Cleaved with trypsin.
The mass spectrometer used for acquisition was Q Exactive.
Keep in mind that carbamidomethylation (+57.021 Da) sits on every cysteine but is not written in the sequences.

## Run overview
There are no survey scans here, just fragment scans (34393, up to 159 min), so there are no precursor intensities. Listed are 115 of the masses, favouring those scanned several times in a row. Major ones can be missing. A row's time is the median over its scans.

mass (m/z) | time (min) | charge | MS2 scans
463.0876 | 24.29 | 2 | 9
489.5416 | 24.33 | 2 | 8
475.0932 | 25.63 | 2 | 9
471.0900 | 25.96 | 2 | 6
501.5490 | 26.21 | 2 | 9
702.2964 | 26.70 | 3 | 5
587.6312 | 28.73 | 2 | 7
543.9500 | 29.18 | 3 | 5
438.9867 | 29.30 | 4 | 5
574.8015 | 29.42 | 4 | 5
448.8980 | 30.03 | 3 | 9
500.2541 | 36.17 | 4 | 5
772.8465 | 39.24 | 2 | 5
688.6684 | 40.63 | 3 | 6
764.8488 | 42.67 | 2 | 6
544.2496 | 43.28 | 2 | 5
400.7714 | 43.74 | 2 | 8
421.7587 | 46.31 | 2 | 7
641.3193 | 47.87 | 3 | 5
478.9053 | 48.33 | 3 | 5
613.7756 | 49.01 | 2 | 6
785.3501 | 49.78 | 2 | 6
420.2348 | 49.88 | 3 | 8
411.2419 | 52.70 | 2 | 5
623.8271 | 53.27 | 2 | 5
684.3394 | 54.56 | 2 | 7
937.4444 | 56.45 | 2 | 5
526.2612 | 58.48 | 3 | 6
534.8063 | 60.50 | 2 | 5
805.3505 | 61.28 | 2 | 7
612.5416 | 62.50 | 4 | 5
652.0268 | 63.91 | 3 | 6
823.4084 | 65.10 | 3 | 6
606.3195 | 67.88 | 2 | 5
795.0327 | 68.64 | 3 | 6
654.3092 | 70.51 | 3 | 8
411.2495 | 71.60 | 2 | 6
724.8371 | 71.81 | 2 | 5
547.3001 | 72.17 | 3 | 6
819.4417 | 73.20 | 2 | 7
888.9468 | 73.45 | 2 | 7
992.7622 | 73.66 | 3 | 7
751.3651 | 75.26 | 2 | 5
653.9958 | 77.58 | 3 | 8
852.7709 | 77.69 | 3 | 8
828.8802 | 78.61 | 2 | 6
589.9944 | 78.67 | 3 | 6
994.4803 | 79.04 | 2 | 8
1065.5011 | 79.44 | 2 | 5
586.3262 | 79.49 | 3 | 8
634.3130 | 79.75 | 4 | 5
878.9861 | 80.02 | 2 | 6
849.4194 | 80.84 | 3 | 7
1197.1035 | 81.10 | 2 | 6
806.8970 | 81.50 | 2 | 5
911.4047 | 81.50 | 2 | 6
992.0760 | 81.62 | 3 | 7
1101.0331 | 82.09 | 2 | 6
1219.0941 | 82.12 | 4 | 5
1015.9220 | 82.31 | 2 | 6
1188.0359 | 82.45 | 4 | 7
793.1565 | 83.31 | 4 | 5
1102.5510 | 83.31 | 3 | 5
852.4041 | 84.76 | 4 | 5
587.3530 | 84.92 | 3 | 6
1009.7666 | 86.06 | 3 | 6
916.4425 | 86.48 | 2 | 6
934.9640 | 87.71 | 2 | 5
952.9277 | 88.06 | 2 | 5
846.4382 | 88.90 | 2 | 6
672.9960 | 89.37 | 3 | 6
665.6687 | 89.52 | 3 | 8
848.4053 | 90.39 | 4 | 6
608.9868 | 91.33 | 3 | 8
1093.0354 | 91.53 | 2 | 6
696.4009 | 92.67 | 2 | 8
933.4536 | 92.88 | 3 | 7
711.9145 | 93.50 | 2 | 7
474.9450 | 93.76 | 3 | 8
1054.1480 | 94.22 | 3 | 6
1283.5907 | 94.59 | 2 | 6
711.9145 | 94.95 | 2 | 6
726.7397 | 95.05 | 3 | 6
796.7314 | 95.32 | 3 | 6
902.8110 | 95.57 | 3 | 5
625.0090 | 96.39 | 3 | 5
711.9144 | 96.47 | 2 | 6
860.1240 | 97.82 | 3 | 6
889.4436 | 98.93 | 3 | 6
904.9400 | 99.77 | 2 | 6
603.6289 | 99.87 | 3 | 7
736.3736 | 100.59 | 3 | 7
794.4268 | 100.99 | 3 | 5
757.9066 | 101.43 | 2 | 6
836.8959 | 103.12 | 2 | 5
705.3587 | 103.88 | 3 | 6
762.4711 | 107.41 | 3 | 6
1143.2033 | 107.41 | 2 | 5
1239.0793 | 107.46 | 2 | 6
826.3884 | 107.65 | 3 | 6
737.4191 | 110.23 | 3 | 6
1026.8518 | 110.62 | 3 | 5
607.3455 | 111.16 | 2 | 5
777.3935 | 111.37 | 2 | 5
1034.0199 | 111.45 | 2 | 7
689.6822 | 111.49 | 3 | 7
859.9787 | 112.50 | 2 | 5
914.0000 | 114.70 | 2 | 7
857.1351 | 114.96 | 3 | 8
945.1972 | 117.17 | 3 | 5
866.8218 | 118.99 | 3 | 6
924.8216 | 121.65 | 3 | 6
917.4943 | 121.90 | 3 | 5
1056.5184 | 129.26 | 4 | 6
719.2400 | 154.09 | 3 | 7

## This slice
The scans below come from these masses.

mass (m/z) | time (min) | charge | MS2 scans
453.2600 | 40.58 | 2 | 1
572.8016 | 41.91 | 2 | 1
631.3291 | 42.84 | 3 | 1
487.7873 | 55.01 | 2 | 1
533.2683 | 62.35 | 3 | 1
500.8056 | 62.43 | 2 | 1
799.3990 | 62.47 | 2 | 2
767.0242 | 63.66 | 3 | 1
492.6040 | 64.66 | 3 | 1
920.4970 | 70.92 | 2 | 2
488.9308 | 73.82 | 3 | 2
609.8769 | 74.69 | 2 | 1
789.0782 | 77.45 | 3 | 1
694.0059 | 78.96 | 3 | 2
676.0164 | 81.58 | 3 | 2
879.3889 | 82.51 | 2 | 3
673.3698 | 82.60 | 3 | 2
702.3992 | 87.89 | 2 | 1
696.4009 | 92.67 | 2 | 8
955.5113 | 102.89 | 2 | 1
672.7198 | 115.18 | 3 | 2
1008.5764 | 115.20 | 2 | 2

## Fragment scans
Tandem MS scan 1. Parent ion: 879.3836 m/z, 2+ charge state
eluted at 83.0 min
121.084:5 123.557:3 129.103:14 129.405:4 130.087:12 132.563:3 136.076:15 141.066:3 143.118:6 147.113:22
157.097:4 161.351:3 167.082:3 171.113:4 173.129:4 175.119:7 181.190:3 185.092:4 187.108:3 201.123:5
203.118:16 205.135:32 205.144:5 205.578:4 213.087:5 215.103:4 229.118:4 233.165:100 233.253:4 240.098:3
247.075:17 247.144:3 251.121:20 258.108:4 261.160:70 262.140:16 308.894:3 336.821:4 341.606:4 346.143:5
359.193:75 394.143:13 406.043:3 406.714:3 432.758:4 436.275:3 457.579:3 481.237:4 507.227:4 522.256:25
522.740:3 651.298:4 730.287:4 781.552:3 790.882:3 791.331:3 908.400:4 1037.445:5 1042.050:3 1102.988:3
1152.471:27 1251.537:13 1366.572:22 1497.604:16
Peptide matches:
* LFMDVDEEQEYPDK - 0.99
Matched peaks:
* 129.103 = y1-H2O
* 130.087 = y1-NH3
* 136.076 = imm(Y)
* 147.113 = y1
* 185.092 = internal-PD-CO
* 187.108 = internal-DV-CO
* 213.087 = internal-PD
* 215.103 = internal-DV
* 233.165 = a2
* 240.098 = internal-EQ-H2O
* 247.075 = internal-MD
* 258.108 = internal-EQ
* 261.160 = b2
* 262.140 = y2
* 346.143 = internal-MDV
* 359.193 = y3
* 394.143 = internal-FMD
* 507.227 = b4
* 522.256 = y4
* 651.298 = y5
* 908.400 = y7
* 1037.445 = y8
* 1152.471 = y9
* 1251.537 = y10
* 1366.572 = y11
* 1497.604 = y12

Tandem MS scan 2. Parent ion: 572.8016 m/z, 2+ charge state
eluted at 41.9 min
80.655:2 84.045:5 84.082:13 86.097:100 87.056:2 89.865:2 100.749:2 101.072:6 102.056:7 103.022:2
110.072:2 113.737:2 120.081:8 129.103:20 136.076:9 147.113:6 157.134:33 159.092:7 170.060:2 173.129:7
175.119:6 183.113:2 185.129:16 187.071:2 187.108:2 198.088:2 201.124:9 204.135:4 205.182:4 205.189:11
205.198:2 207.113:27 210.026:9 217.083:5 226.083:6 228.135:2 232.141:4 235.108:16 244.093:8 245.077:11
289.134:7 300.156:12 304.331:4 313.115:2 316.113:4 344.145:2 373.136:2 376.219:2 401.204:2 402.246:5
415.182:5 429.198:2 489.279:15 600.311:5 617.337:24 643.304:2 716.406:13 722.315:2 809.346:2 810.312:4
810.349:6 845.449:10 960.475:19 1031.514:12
Peptide matches:
* IADEVQSGLGR - 0.99
Matched peaks:
* 84.045 = imm(E-H2O)
* 86.097 = imm(L/I)
* 101.072 = imm(Q)
* 102.056 = imm(E)
* 157.134 = a2
* 175.119 = y1
* 185.129 = b2
* 187.071 = internal-AD
* 217.083 = internal-DE-CO
* 228.135 = internal-VQ
* 232.141 = y2
* 245.077 = internal-DE
* 300.156 = b3
* 316.113 = internal-ADE
* 344.145 = internal-DEV
* 401.204 = a4
* 402.246 = y4
* 415.182 = internal-ADEV
* 429.198 = b4
* 489.279 = y5
* 600.311 = y6-NH3
* 617.337 = y6
* 716.406 = y7
* 845.449 = y8
* 960.475 = y9
* 1031.514 = y10

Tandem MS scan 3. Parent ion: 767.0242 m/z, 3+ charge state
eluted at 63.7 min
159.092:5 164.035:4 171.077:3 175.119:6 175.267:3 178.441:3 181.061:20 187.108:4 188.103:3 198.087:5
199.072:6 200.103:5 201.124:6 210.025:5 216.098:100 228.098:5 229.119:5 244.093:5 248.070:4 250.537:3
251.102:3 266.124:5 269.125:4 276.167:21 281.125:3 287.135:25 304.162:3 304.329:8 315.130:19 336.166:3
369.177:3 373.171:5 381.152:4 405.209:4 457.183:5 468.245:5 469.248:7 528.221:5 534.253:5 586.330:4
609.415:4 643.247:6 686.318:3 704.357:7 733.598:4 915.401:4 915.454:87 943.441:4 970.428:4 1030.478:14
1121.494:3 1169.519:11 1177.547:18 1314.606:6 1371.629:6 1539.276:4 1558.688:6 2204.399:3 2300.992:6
Peptide matches:
* SQAQDLVDAGHFDPNAVEETR - 0.99
Matched peaks:
* 175.119 = y1
* 188.103 = a2
* 198.087 = b2-H2O
* 199.072 = b2-NH3
* 200.103 = internal-QA
* 201.124 = internal-DL-CO
* 216.098 = b2
* 229.119 = internal-DL
* 244.093 = internal-QD
* 266.124 = internal-AGH
* 269.125 = b3-H2O
* 276.167 = y2
* 287.135 = b3
* 315.130 = internal-AQD
* 381.152 = internal-DAGH
* 405.209 = y3
* 457.183 = internal-GHFD
* 534.253 = y4
* 686.318 = y12²⁺
* 704.357 = y6
* 915.454 = y8
* 1030.478 = y9
* 1177.547 = y10
* 1314.606 = y11
* 1371.629 = y12

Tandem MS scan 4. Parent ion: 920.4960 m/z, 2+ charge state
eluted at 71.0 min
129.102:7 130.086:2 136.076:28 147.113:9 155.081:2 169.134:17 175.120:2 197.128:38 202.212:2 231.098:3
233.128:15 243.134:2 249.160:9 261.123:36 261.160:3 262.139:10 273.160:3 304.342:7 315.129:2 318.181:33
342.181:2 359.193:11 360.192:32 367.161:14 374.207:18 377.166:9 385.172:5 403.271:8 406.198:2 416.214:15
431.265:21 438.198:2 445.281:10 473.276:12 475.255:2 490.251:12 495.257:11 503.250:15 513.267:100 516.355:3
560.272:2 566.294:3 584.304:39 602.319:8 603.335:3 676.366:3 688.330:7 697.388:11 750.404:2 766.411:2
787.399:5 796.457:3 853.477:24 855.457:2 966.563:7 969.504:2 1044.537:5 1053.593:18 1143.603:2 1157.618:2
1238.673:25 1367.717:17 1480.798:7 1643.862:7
Peptide matches:
* VPYIEGQSIGVIAPGPDK - 0.99
Matched peaks:
* 129.102 = y1-H2O
* 130.086 = y1-NH3
* 136.076 = imm(Y)
* 147.113 = y1
* 155.081 = internal-PG
* 169.134 = a2
* 197.128 = b2
* 233.128 = internal-PY-CO
* 243.134 = internal-IE
* 261.123 = internal-PY
* 262.139 = y2
* 315.129 = internal-EGQ
* 342.181 = b3-H2O
* 359.193 = y3
* 360.192 = b3
* 367.161 = internal-PGPD
* 374.207 = internal-PYI
* 406.198 = internal-YIE
* 416.214 = y4
* 445.281 = a4
* 473.276 = b4
* 495.257 = y5-H2O
* 503.250 = internal-PYIE
* 513.267 = y5
* 560.272 = internal-PYIEG
* 566.294 = y6-H2O
* 584.304 = y6
* 602.319 = b5
* 688.330 = internal-PYIEGQ
* 697.388 = y7
* 787.399 = b7
* 796.457 = y8
* 853.477 = y9
* 966.563 = y10
* 969.504 = b9-H2O
* 1044.537 = b10
* 1053.593 = y11
* 1143.603 = b11
* 1238.673 = y13
* 1367.717 = y14
* 1480.798 = y15
* 1643.862 = y16

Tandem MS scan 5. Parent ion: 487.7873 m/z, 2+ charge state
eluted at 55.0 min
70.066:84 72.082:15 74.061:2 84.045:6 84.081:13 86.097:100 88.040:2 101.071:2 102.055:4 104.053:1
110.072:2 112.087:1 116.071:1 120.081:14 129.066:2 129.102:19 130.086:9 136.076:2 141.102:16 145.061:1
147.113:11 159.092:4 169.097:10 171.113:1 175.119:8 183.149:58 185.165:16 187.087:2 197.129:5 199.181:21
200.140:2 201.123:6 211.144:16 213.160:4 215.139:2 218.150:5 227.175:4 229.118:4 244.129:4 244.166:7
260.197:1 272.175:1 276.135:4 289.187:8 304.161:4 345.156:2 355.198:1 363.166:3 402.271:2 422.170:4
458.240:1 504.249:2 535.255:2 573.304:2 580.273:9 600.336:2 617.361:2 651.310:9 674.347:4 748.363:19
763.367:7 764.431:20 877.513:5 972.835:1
Peptide matches:
* PIFQSIAAK - 0.99
Matched peaks:
* 70.066 = imm(P)
* 84.045 = imm(Q-NH3)
* 84.081 = imm(K-NH3)
* 86.097 = imm(L/I)
* 101.071 = imm(Q)
* 120.081 = imm(F)
* 129.102 = y1-H2O
* 130.086 = y1-NH3
* 147.113 = y1
* 183.149 = a2
* 200.140 = y2-H2O
* 201.123 = y2-NH3
* 211.144 = b2
* 218.150 = y2
* 276.135 = internal-FQ
* 289.187 = y3
* 345.156 = internal-FQS-H2O
* 363.166 = internal-FQS
* 402.271 = y4
* 573.304 = b5
* 600.336 = y6-NH3
* 617.361 = y6
* 764.431 = y7
* 877.513 = y8

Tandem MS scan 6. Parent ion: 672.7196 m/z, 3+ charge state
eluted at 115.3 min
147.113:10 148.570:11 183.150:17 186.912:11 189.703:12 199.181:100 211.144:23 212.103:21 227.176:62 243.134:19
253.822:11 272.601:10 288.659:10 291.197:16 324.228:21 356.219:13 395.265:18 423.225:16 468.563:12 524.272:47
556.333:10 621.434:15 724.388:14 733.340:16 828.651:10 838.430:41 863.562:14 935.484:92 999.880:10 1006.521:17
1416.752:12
Peptide matches:
* LLLEPLLAFAPNSLTFEK - 0.99
Matched peaks:
* 147.113 = y1
* 183.150 = internal-PL-CO
* 199.181 = a2
* 211.144 = internal-PL
* 212.103 = internal-PN
* 227.176 = b2
* 243.134 = internal-LE
* 324.228 = internal-PLL
* 356.219 = internal-LLE
* 395.265 = internal-PLLA
* 423.225 = y3
* 524.272 = y4
* 724.388 = y6
* 838.430 = y7
* 863.562 = b8
* 935.484 = y8
* 1006.521 = y9

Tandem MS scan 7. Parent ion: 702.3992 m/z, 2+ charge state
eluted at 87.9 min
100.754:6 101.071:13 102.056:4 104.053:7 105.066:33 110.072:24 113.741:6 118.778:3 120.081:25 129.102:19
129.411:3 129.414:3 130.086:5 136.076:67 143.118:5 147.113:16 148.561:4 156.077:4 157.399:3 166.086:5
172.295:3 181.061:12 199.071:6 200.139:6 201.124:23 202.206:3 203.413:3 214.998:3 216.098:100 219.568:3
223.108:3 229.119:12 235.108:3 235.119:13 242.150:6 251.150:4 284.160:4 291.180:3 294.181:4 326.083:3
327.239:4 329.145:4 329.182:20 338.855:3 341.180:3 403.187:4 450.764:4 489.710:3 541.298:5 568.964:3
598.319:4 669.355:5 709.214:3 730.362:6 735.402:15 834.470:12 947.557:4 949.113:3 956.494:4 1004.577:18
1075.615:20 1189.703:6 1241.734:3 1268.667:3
Peptide matches:
* SQLAGLVAEQIFK - 0.99
Matched peaks:
* 101.071 = imm(Q)
* 102.056 = imm(E)
* 120.081 = imm(F)
* 129.102 = y1-H2O
* 130.086 = y1-NH3
* 147.113 = y1
* 199.071 = b2-NH3
* 216.098 = b2
* 242.150 = internal-LAG
* 294.181 = y2
* 329.145 = internal-AEQ
* 329.182 = b3
* 735.402 = y6
* 834.470 = y7
* 947.557 = y8
* 1004.577 = y9
* 1075.615 = y10

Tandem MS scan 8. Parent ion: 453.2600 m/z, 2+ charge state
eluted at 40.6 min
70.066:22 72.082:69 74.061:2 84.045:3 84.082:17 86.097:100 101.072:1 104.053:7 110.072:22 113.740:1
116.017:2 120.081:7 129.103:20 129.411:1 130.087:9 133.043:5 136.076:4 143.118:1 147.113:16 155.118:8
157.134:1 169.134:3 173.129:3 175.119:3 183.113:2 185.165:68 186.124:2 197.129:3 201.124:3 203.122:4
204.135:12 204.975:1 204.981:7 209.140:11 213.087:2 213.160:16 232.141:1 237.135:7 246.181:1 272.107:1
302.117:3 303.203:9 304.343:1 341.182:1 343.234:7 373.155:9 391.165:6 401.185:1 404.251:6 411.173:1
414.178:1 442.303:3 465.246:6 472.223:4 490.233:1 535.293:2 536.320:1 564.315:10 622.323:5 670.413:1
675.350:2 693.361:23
Peptide matches:
* VIASMTVGK - 0.99
Matched peaks:
* 72.082 = imm(V)
* 74.061 = imm(T)
* 84.082 = imm(K-NH3)
* 86.097 = imm(L/I)
* 104.053 = imm(M)
* 129.103 = y1-H2O
* 130.087 = y1-NH3
* 147.113 = y1
* 173.129 = internal-TV-CO
* 183.113 = internal-TV-H2O
* 185.165 = a2
* 186.124 = y2-H2O
* 201.124 = internal-TV
* 204.135 = y2
* 213.160 = b2
* 303.203 = y3
* 391.165 = internal-ASMT
* 404.251 = y4
* 535.293 = y5
* 622.323 = y6
* 675.350 = y7-H2O
* 693.361 = y7
Likely co-fragmented peptide: HVLDVPVK (2+, m/z 453.77): b2 237.135, y2 246.181, y3 343.234, y4 442.303, b4 465.246, b5 564.315, y6 670.413

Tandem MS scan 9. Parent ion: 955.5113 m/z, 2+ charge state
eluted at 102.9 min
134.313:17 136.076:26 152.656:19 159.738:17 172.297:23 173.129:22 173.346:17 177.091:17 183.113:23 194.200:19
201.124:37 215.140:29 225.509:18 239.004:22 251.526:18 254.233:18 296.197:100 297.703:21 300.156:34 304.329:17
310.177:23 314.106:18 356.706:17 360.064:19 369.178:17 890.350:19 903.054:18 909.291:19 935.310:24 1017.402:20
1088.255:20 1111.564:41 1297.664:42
Peptide matches:
* VTLADISVGCNLLMLYK - 0.90
Matched peaks:
* 136.076 = imm(Y)
* 173.129 = a2
* 183.113 = b2-H2O
* 201.124 = b2
* 296.197 = b3-H2O
* 300.156 = internal-LAD
* 310.177 = y2
* 1111.564 = y9
* 1297.664 = y11

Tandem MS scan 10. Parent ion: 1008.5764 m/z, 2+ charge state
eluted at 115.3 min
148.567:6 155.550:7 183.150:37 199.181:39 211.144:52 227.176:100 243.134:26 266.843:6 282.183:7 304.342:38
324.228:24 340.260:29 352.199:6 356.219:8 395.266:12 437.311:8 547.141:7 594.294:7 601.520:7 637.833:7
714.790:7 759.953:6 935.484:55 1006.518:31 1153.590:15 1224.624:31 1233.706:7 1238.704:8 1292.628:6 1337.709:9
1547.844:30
The same neutral mass as scan 6, at another charge and at about the same time. Shared peaks include scan 6's b2, y8 and y9.
Peptide matches:
* LLLEPLLAFAPNSLTFEK - 0.90
Matched peaks:
* 183.150 = internal-PL-CO
* 199.181 = a2
* 211.144 = internal-PL
* 227.176 = b2
* 243.134 = internal-LE
* 324.228 = internal-PLL
* 340.260 = b3
* 356.219 = internal-LLE
* 395.266 = internal-PLLA
* 935.484 = y8
* 1006.518 = y9
* 1153.590 = y10
* 1224.624 = y11
* 1337.709 = y12
* 1547.844 = y14

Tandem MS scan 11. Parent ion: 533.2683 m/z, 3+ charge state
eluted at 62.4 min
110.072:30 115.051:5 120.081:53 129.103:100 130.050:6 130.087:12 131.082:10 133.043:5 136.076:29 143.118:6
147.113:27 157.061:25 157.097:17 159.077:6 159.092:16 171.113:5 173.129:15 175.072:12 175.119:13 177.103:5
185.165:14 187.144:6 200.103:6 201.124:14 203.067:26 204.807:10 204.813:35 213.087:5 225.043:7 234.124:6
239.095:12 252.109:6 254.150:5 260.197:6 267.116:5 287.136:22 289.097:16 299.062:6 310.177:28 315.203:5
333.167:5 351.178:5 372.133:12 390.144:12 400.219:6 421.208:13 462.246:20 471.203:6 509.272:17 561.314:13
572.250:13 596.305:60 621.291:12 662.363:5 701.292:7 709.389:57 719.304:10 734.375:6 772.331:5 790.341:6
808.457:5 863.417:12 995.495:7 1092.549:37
Peptide matches:
* CQTVTEAVLSAQYK - 0.99
Matched peaks:
* 129.103 = y1-H2O
* 130.087 = y1-NH3
* 133.043 = a1
* 136.076 = imm(Y)
* 147.113 = y1
* 287.136 = internal-SAQ
* 289.097 = b2
* 310.177 = y2
* 372.133 = b3-H2O
* 390.144 = b3
* 400.219 = internal-LSAQ
* 421.208 = y3-NH3
* 471.203 = b4-H2O
* 509.272 = y4
* 572.250 = b5-H2O
* 596.305 = y5
* 701.292 = b6-H2O
* 709.389 = y6
* 719.304 = b6
* 772.331 = b7-H2O
* 790.341 = b7
* 808.457 = y7
* 1092.549 = y10-NH3
Likely co-fragmented peptide: GVVNHPGEFTVWTR (3+, m/z 533.61): b2 157.097, y1 175.119, y3 462.246, y4 561.314, y5 662.363, y8 995.495

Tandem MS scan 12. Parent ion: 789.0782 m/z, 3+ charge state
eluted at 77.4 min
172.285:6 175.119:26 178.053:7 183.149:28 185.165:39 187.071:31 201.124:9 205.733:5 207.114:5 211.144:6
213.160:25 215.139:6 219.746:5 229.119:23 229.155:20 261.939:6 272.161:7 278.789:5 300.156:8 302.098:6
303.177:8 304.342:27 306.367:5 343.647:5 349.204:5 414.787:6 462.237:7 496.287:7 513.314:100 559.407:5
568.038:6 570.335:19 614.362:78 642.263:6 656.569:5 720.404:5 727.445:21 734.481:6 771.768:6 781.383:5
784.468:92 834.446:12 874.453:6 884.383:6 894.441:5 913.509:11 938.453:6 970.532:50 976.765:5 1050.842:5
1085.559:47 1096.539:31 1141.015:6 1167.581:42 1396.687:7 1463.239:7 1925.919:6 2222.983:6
Peptide matches:
* VLIEHGANFDALDGEGLTPLQR - 0.99
Matched peaks:
* 175.119 = y1
* 183.149 = internal-PL-CO
* 185.165 = a2
* 187.071 = internal-DA
* 201.124 = internal-LD-CO
* 211.144 = internal-PL
* 213.160 = b2
* 215.139 = internal-LT
* 229.119 = internal-LD
* 272.161 = internal-GLT
* 300.156 = internal-DAL
* 302.098 = internal-DGE
* 303.177 = y2
* 496.287 = y4-NH3
* 513.314 = y4
* 614.362 = y5
* 720.404 = b7
* 727.445 = y6
* 784.468 = y7
* 834.446 = b8
* 913.509 = y8
* 970.532 = y9
* 1085.559 = y10
* 1096.539 = b10
* 1167.581 = b11

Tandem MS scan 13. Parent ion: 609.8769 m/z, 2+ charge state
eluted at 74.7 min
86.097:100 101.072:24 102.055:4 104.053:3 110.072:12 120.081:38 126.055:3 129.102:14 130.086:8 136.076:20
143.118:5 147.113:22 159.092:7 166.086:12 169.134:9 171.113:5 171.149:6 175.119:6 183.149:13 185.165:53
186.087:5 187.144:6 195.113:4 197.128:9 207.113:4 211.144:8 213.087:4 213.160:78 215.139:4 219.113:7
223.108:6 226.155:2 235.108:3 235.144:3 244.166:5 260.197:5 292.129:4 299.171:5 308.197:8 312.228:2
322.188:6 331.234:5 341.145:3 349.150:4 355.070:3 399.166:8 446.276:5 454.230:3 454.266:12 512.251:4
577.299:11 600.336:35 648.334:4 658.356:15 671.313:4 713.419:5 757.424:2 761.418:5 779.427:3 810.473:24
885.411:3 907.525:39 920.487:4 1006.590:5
Peptide matches:
* IVVPPLPGDALK - 0.99
Matched peaks:
* 86.097 = imm(L/I)
* 129.102 = y1-H2O
* 130.086 = y1-NH3
* 147.113 = y1
* 169.134 = internal-VP-CO
* 183.149 = internal-PL-CO
* 185.165 = a2
* 195.113 = internal-PP
* 197.128 = internal-VP
* 211.144 = internal-PL
* 213.160 = b2
* 260.197 = y2
* 308.197 = internal-PPL
* 312.228 = b3
* 331.234 = y3
* 341.145 = internal-PGDA
* 454.230 = internal-PGDAL
* 454.266 = y9²⁺
* 577.299 = internal-PPLPGD
* 600.336 = y6
* 713.419 = y7
* 810.473 = y8
* 907.525 = y9
* 1006.590 = y10
Likely co-fragmented peptide: IGQYVPDWIK (2+, m/z 609.83): b2 171.113, b3 299.171, y3 446.276, b6 658.356, y6 757.424, y7 920.487

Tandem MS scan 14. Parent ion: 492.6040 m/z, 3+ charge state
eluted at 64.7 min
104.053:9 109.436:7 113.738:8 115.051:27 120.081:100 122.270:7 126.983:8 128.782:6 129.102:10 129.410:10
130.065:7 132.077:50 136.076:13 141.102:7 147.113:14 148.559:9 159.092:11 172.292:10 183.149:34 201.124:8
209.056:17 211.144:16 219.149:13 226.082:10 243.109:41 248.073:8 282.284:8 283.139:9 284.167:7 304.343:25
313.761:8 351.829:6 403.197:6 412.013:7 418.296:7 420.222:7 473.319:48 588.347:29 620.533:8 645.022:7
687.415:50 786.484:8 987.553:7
Peptide matches:
* NQVFNSVVDGLRK - 0.99
Matched peaks:
* 120.081 = imm(F)
* 129.102 = y1-H2O
* 147.113 = y1
* 226.082 = b2-NH3
* 243.109 = b2
* 473.319 = y4
* 588.347 = y5
* 687.415 = y6
* 786.484 = y7
* 987.553 = y9

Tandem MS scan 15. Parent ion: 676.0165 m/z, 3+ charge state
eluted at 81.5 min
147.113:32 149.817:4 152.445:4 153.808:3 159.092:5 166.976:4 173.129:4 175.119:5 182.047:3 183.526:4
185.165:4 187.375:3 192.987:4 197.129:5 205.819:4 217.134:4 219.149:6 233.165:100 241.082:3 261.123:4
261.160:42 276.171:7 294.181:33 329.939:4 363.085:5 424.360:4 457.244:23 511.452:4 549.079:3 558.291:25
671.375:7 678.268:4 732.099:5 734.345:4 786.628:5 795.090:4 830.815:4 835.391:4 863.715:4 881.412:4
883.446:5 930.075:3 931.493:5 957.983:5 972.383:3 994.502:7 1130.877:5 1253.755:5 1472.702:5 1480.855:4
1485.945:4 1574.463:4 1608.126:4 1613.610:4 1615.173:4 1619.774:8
Peptide matches:
* IFVEYRGETPYLTYFK - 0.99
Matched peaks:
* 147.113 = y1
* 233.165 = a2
* 261.123 = internal-PY
* 261.160 = b2
* 276.171 = y2-H2O
* 294.181 = y2
* 457.244 = y3
* 558.291 = y4
* 671.375 = y5
* 883.446 = y14²⁺
* 931.493 = y7
* 994.502 = b8

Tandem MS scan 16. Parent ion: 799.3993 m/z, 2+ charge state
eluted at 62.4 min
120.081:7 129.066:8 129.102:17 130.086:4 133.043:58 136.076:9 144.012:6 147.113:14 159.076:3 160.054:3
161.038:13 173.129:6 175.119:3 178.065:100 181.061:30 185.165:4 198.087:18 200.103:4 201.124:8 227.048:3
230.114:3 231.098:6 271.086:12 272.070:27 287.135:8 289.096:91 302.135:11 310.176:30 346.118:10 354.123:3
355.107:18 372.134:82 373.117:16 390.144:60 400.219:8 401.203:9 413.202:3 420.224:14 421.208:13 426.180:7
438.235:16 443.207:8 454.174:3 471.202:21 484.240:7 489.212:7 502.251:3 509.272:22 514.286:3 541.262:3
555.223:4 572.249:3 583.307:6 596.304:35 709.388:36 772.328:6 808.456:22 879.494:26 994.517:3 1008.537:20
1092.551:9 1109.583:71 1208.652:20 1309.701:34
Same neutral mass as scan 11, in a different charge state and at about the same time. The peaks in common include scan 11's b2, b3, y1, y2, y4, y5, y6 and y7.
Peptide matches:
* CQTVTEAVLSAQYK - 0.99
Matched peaks:
* 129.102 = y1-H2O
* 130.086 = y1-NH3
* 133.043 = a1
* 136.076 = imm(Y)
* 147.113 = y1
* 159.076 = internal-SA
* 173.129 = internal-TV-CO
* 200.103 = internal-AQ
* 201.124 = internal-TV
* 230.114 = internal-QT
* 231.098 = internal-TE
* 271.086 = b2-H2O
* 272.070 = b2-NH3
* 287.135 = internal-SAQ
* 289.096 = b2
* 302.135 = internal-TEA
* 310.176 = y2
* 372.134 = b3-H2O
* 373.117 = b3-NH3
* 390.144 = b3
* 400.219 = internal-LSAQ
* 401.203 = internal-VTEA
* 420.224 = y3-H2O
* 421.208 = y3-NH3
* 438.235 = y3
* 471.202 = b4-H2O
* 489.212 = b4
* 509.272 = y4
* 572.249 = b5-H2O
* 596.304 = y5
* 709.388 = y6
* 772.328 = b7-H2O
* 808.456 = y7
* 879.494 = y8
* 1008.537 = y9
* 1092.551 = y10-NH3
* 1109.583 = y10
* 1208.652 = y11
* 1309.701 = y12

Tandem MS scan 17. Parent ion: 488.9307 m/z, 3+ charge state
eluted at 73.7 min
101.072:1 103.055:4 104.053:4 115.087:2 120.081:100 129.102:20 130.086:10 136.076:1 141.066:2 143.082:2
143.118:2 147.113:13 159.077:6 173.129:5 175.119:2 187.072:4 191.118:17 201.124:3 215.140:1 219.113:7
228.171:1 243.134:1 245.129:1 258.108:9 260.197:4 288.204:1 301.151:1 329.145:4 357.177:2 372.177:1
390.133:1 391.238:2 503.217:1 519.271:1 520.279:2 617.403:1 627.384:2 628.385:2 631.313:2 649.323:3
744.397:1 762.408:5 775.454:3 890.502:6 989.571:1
Peptide matches:
* FAADAVKLEEMIK - 0.99
Matched peaks:
* 104.053 = imm(M)
* 115.087 = internal-AA-CO
* 120.081 = imm(F)
* 129.102 = y1-H2O
* 130.086 = y1-NH3
* 143.082 = internal-AA
* 147.113 = y1
* 159.077 = internal-AD-CO
* 187.072 = internal-AD
* 191.118 = a2
* 215.140 = internal-LE-CO
* 219.113 = b2
* 228.171 = internal-VK
* 243.134 = internal-LE
* 258.108 = internal-AAD
* 260.197 = y2
* 329.145 = internal-AADA
* 357.177 = internal-ADAV
* 372.177 = internal-LEE
* 390.133 = internal-EEM
* 391.238 = y3
* 503.217 = internal-LEEM
* 520.279 = y4
* 631.313 = y5-H2O
* 649.323 = y5
* 744.397 = y6-H2O
* 762.408 = y6
* 890.502 = y7
* 989.571 = y8

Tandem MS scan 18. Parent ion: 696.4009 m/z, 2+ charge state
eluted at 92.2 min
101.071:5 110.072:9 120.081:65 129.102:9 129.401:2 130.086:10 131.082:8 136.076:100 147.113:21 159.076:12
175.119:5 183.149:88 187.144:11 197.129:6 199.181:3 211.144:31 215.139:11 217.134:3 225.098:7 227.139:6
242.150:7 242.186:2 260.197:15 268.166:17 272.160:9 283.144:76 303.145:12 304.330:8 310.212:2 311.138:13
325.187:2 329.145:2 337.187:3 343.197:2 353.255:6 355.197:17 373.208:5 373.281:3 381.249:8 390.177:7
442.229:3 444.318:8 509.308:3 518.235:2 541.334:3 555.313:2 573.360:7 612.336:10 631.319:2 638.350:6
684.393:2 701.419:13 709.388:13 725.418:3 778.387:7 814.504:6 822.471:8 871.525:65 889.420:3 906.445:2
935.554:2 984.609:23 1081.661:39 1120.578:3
Peptide matches:
* YFPLGLQEALLK - 0.99
Matched peaks:
* 101.071 = imm(Q)
* 120.081 = imm(F)
* 129.102 = y1-H2O
* 130.086 = y1-NH3
* 136.076 = imm(Y)
* 147.113 = y1
* 183.149 = internal-PL-CO
* 211.144 = internal-PL
* 242.150 = internal-LQ
* 242.186 = y2-H2O
* 260.197 = y2
* 268.166 = internal-PLG
* 283.144 = a2
* 311.138 = b2
* 329.145 = internal-QEA
* 373.281 = y3
* 381.249 = internal-PLGL
* 390.177 = b3-H2O
* 442.229 = internal-LQEA
* 444.318 = y4
* 509.308 = internal-PLGLQ
* 541.334 = y10²⁺
* 573.360 = y5
* 638.350 = internal-PLGLQE
* 684.393 = y6-NH3
* 701.419 = y6
* 814.504 = y7
* 871.525 = y8
* 984.609 = y9
* 1081.661 = y10

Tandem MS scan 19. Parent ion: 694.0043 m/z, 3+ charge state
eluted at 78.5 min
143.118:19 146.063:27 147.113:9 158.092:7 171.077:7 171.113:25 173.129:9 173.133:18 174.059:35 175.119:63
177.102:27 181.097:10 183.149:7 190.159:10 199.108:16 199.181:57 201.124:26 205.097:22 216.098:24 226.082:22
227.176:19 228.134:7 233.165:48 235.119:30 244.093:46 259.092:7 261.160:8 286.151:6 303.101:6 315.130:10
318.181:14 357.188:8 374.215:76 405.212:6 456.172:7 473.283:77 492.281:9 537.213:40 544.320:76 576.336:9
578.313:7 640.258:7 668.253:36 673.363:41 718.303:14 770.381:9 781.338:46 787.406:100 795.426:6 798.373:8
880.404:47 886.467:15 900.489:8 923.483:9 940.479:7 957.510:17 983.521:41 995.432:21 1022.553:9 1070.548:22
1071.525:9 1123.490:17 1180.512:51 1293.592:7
Peptide matches:
* [Acetyl]-MEPHMLVDQGLNEAVAQR - 0.99
Matched peaks:
* 143.118 = internal-GL-CO
* 146.063 = a1
* 158.092 = y1-NH3
* 171.113 = internal-GL
* 174.059 = b1
* 175.119 = y1
* 216.098 = internal-DQ-CO
* 228.134 = internal-LN
* 235.119 = internal-PH
* 244.093 = internal-DQ
* 286.151 = y2-NH3
* 303.101 = b2
* 315.130 = internal-NEA
* 357.188 = y3-NH3
* 374.215 = y3
* 473.283 = y4
* 537.213 = b4
* 544.320 = y5
* 578.313 = internal-PHMLV
* 640.258 = a5
* 668.253 = b5
* 673.363 = y6
* 770.381 = y7-NH3
* 781.338 = b6
* 787.406 = y7
* 880.404 = b7
* 900.489 = y8
* 940.479 = y9-NH3
* 957.510 = y9
* 995.432 = b8
* 1123.490 = b9
* 1180.512 = b10
* 1293.592 = b11

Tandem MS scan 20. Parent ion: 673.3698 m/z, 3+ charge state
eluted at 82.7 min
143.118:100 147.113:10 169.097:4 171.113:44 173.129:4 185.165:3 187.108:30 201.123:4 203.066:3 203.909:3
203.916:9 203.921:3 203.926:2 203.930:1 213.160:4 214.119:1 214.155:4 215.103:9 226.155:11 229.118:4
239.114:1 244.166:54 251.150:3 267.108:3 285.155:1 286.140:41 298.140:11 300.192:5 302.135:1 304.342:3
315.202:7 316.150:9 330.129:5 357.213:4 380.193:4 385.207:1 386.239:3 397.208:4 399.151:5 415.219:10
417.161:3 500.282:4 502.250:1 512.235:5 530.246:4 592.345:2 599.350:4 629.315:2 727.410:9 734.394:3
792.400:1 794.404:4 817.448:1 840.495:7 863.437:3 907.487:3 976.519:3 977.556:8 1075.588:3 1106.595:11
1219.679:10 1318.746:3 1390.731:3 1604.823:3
Peptide matches:
* GLDVDSLVIEHIQVNAAPK - 0.99
Matched peaks:
* 143.118 = a2
* 147.113 = y1
* 169.097 = internal-AP
* 171.113 = b2
* 173.129 = internal-SL-CO
* 185.165 = internal-LV-CO
* 187.108 = internal-DV-CO
* 201.123 = internal-SL
* 203.066 = internal-DS
* 213.160 = internal-LV
* 214.119 = internal-VN
* 215.103 = internal-DV
* 226.155 = y2-H2O
* 229.118 = internal-LD
* 239.114 = internal-EH-CO
* 244.166 = y2
* 251.150 = internal-HI
* 267.108 = internal-EH
* 285.155 = internal-VNA
* 286.140 = b3
* 298.140 = internal-DSL-H2O
* 300.192 = internal-SLV
* 302.135 = internal-VDS
* 315.202 = y3
* 316.150 = internal-DSL
* 330.129 = internal-DVD
* 357.213 = a4
* 380.193 = internal-IEH
* 385.207 = b4
* 386.239 = y4
* 415.219 = internal-VDSL
* 417.161 = internal-DVDS
* 500.282 = y5
* 599.350 = y6
* 727.410 = y7
* 817.448 = y15²⁺
* 840.495 = y8
* 977.556 = y9
* 1106.595 = y10
* 1219.679 = y11
* 1318.746 = y12

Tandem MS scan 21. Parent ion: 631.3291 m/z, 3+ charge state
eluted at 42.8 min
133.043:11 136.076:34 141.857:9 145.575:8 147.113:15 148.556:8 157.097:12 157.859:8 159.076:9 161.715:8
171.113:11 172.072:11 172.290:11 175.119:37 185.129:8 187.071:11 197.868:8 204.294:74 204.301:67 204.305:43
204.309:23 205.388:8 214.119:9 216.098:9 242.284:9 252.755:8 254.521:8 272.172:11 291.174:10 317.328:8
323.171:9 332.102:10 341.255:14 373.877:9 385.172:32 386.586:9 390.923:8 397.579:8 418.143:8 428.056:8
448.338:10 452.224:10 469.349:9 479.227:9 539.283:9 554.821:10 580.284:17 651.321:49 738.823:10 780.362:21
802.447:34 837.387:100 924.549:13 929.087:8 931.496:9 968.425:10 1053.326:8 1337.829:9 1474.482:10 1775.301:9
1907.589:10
Peptide matches:
* KLVKPTADAMGEAQNYR - 0.99
Matched peaks:
* 136.076 = imm(Y)
* 175.119 = y1
* 341.255 = b3
* 385.172 = internal-PTAD
* 452.224 = y3
* 469.349 = b4
* 580.284 = y4
* 651.321 = y5
* 780.362 = y6
* 837.387 = y7
* 924.549 = b9
* 968.425 = y8

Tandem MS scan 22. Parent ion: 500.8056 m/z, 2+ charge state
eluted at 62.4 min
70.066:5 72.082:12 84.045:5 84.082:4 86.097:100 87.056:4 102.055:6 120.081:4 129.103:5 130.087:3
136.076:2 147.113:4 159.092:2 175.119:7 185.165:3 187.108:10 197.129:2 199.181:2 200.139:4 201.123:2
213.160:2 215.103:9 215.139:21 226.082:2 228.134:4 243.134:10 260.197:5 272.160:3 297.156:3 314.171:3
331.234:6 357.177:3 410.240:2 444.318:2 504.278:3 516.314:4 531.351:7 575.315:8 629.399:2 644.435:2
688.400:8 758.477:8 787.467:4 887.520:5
Peptide matches:
* IENISIALK - 0.99
Matched peaks:
* 84.045 = imm(E-H2O)
* 84.082 = imm(K-NH3)
* 86.097 = imm(L/I)
* 87.056 = imm(N)
* 102.055 = imm(E)
* 129.103 = y1-H2O
* 130.087 = y1-NH3
* 147.113 = y1
* 200.139 = internal-NI-CO
* 201.123 = internal-IS
* 215.139 = a2
* 228.134 = internal-NI
* 243.134 = b2
* 260.197 = y2
* 272.160 = internal-SIA
* 331.234 = y3
* 357.177 = b3
* 444.318 = y4
* 531.351 = y5
* 644.435 = y6
* 758.477 = y7
* 887.520 = y8

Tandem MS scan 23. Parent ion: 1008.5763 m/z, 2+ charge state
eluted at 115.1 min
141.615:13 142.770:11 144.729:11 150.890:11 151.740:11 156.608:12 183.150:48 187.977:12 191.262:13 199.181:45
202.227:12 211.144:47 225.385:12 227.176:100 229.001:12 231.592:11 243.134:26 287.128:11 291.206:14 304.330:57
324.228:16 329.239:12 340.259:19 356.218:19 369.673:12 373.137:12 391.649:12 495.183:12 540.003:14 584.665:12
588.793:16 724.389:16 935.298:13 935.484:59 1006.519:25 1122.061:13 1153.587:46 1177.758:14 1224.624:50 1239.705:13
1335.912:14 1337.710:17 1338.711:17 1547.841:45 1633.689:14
The same precursor as scan 10 and at about the same time. Shared peaks include that scan's b2, b3, y8, y9, y10, y11, y12 and y14.
Peptide matches:
* LLLEPLLAFAPNSLTFEK - 0.99
Matched peaks:
* 183.150 = internal-PL-CO
* 199.181 = a2
* 211.144 = internal-PL
* 227.176 = b2
* 243.134 = internal-LE
* 324.228 = internal-PLL
* 340.259 = b3
* 356.218 = internal-LLE
* 724.389 = y6
* 935.484 = y8
* 1006.519 = y9
* 1153.587 = y10
* 1224.624 = y11
* 1337.710 = y12
* 1338.711 = y12 M+1
* 1547.841 = y14

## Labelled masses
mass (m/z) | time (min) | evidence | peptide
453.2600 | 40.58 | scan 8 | VIASMTVGK
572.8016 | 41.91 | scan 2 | IADEVQSGLGR
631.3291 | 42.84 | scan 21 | KLVKPTADAMGEAQNYR
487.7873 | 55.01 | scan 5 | PIFQSIAAK
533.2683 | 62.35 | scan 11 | CQTVTEAVLSAQYK
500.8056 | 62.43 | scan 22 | IENISIALK
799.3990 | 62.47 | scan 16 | CQTVTEAVLSAQYK
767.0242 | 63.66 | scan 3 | SQAQDLVDAGHFDPNAVEETR
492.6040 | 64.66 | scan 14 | NQVFNSVVDGLRK
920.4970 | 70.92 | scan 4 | VPYIEGQSIGVIAPGPDK
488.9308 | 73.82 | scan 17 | FAADAVKLEEMIK
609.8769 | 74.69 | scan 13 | IVVPPLPGDALK
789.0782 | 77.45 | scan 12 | VLIEHGANFDALDGEGLTPLQR
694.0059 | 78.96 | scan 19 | [Acetyl]-MEPHMLVDQGLNEAVAQR
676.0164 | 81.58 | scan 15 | IFVEYRGETPYLTYFK
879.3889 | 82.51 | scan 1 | LFMDVDEEQEYPDK
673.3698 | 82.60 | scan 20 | GLDVDSLVIEHIQVNAAPK
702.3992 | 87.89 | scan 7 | SQLAGLVAEQIFK
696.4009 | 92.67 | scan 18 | YFPLGLQEALLK
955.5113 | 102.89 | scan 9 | VTLADISVGCNLLMLYK
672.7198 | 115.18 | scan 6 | LLLEPLLAFAPNSLTFEK
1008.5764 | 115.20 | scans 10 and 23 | LLLEPLLAFAPNSLTFEK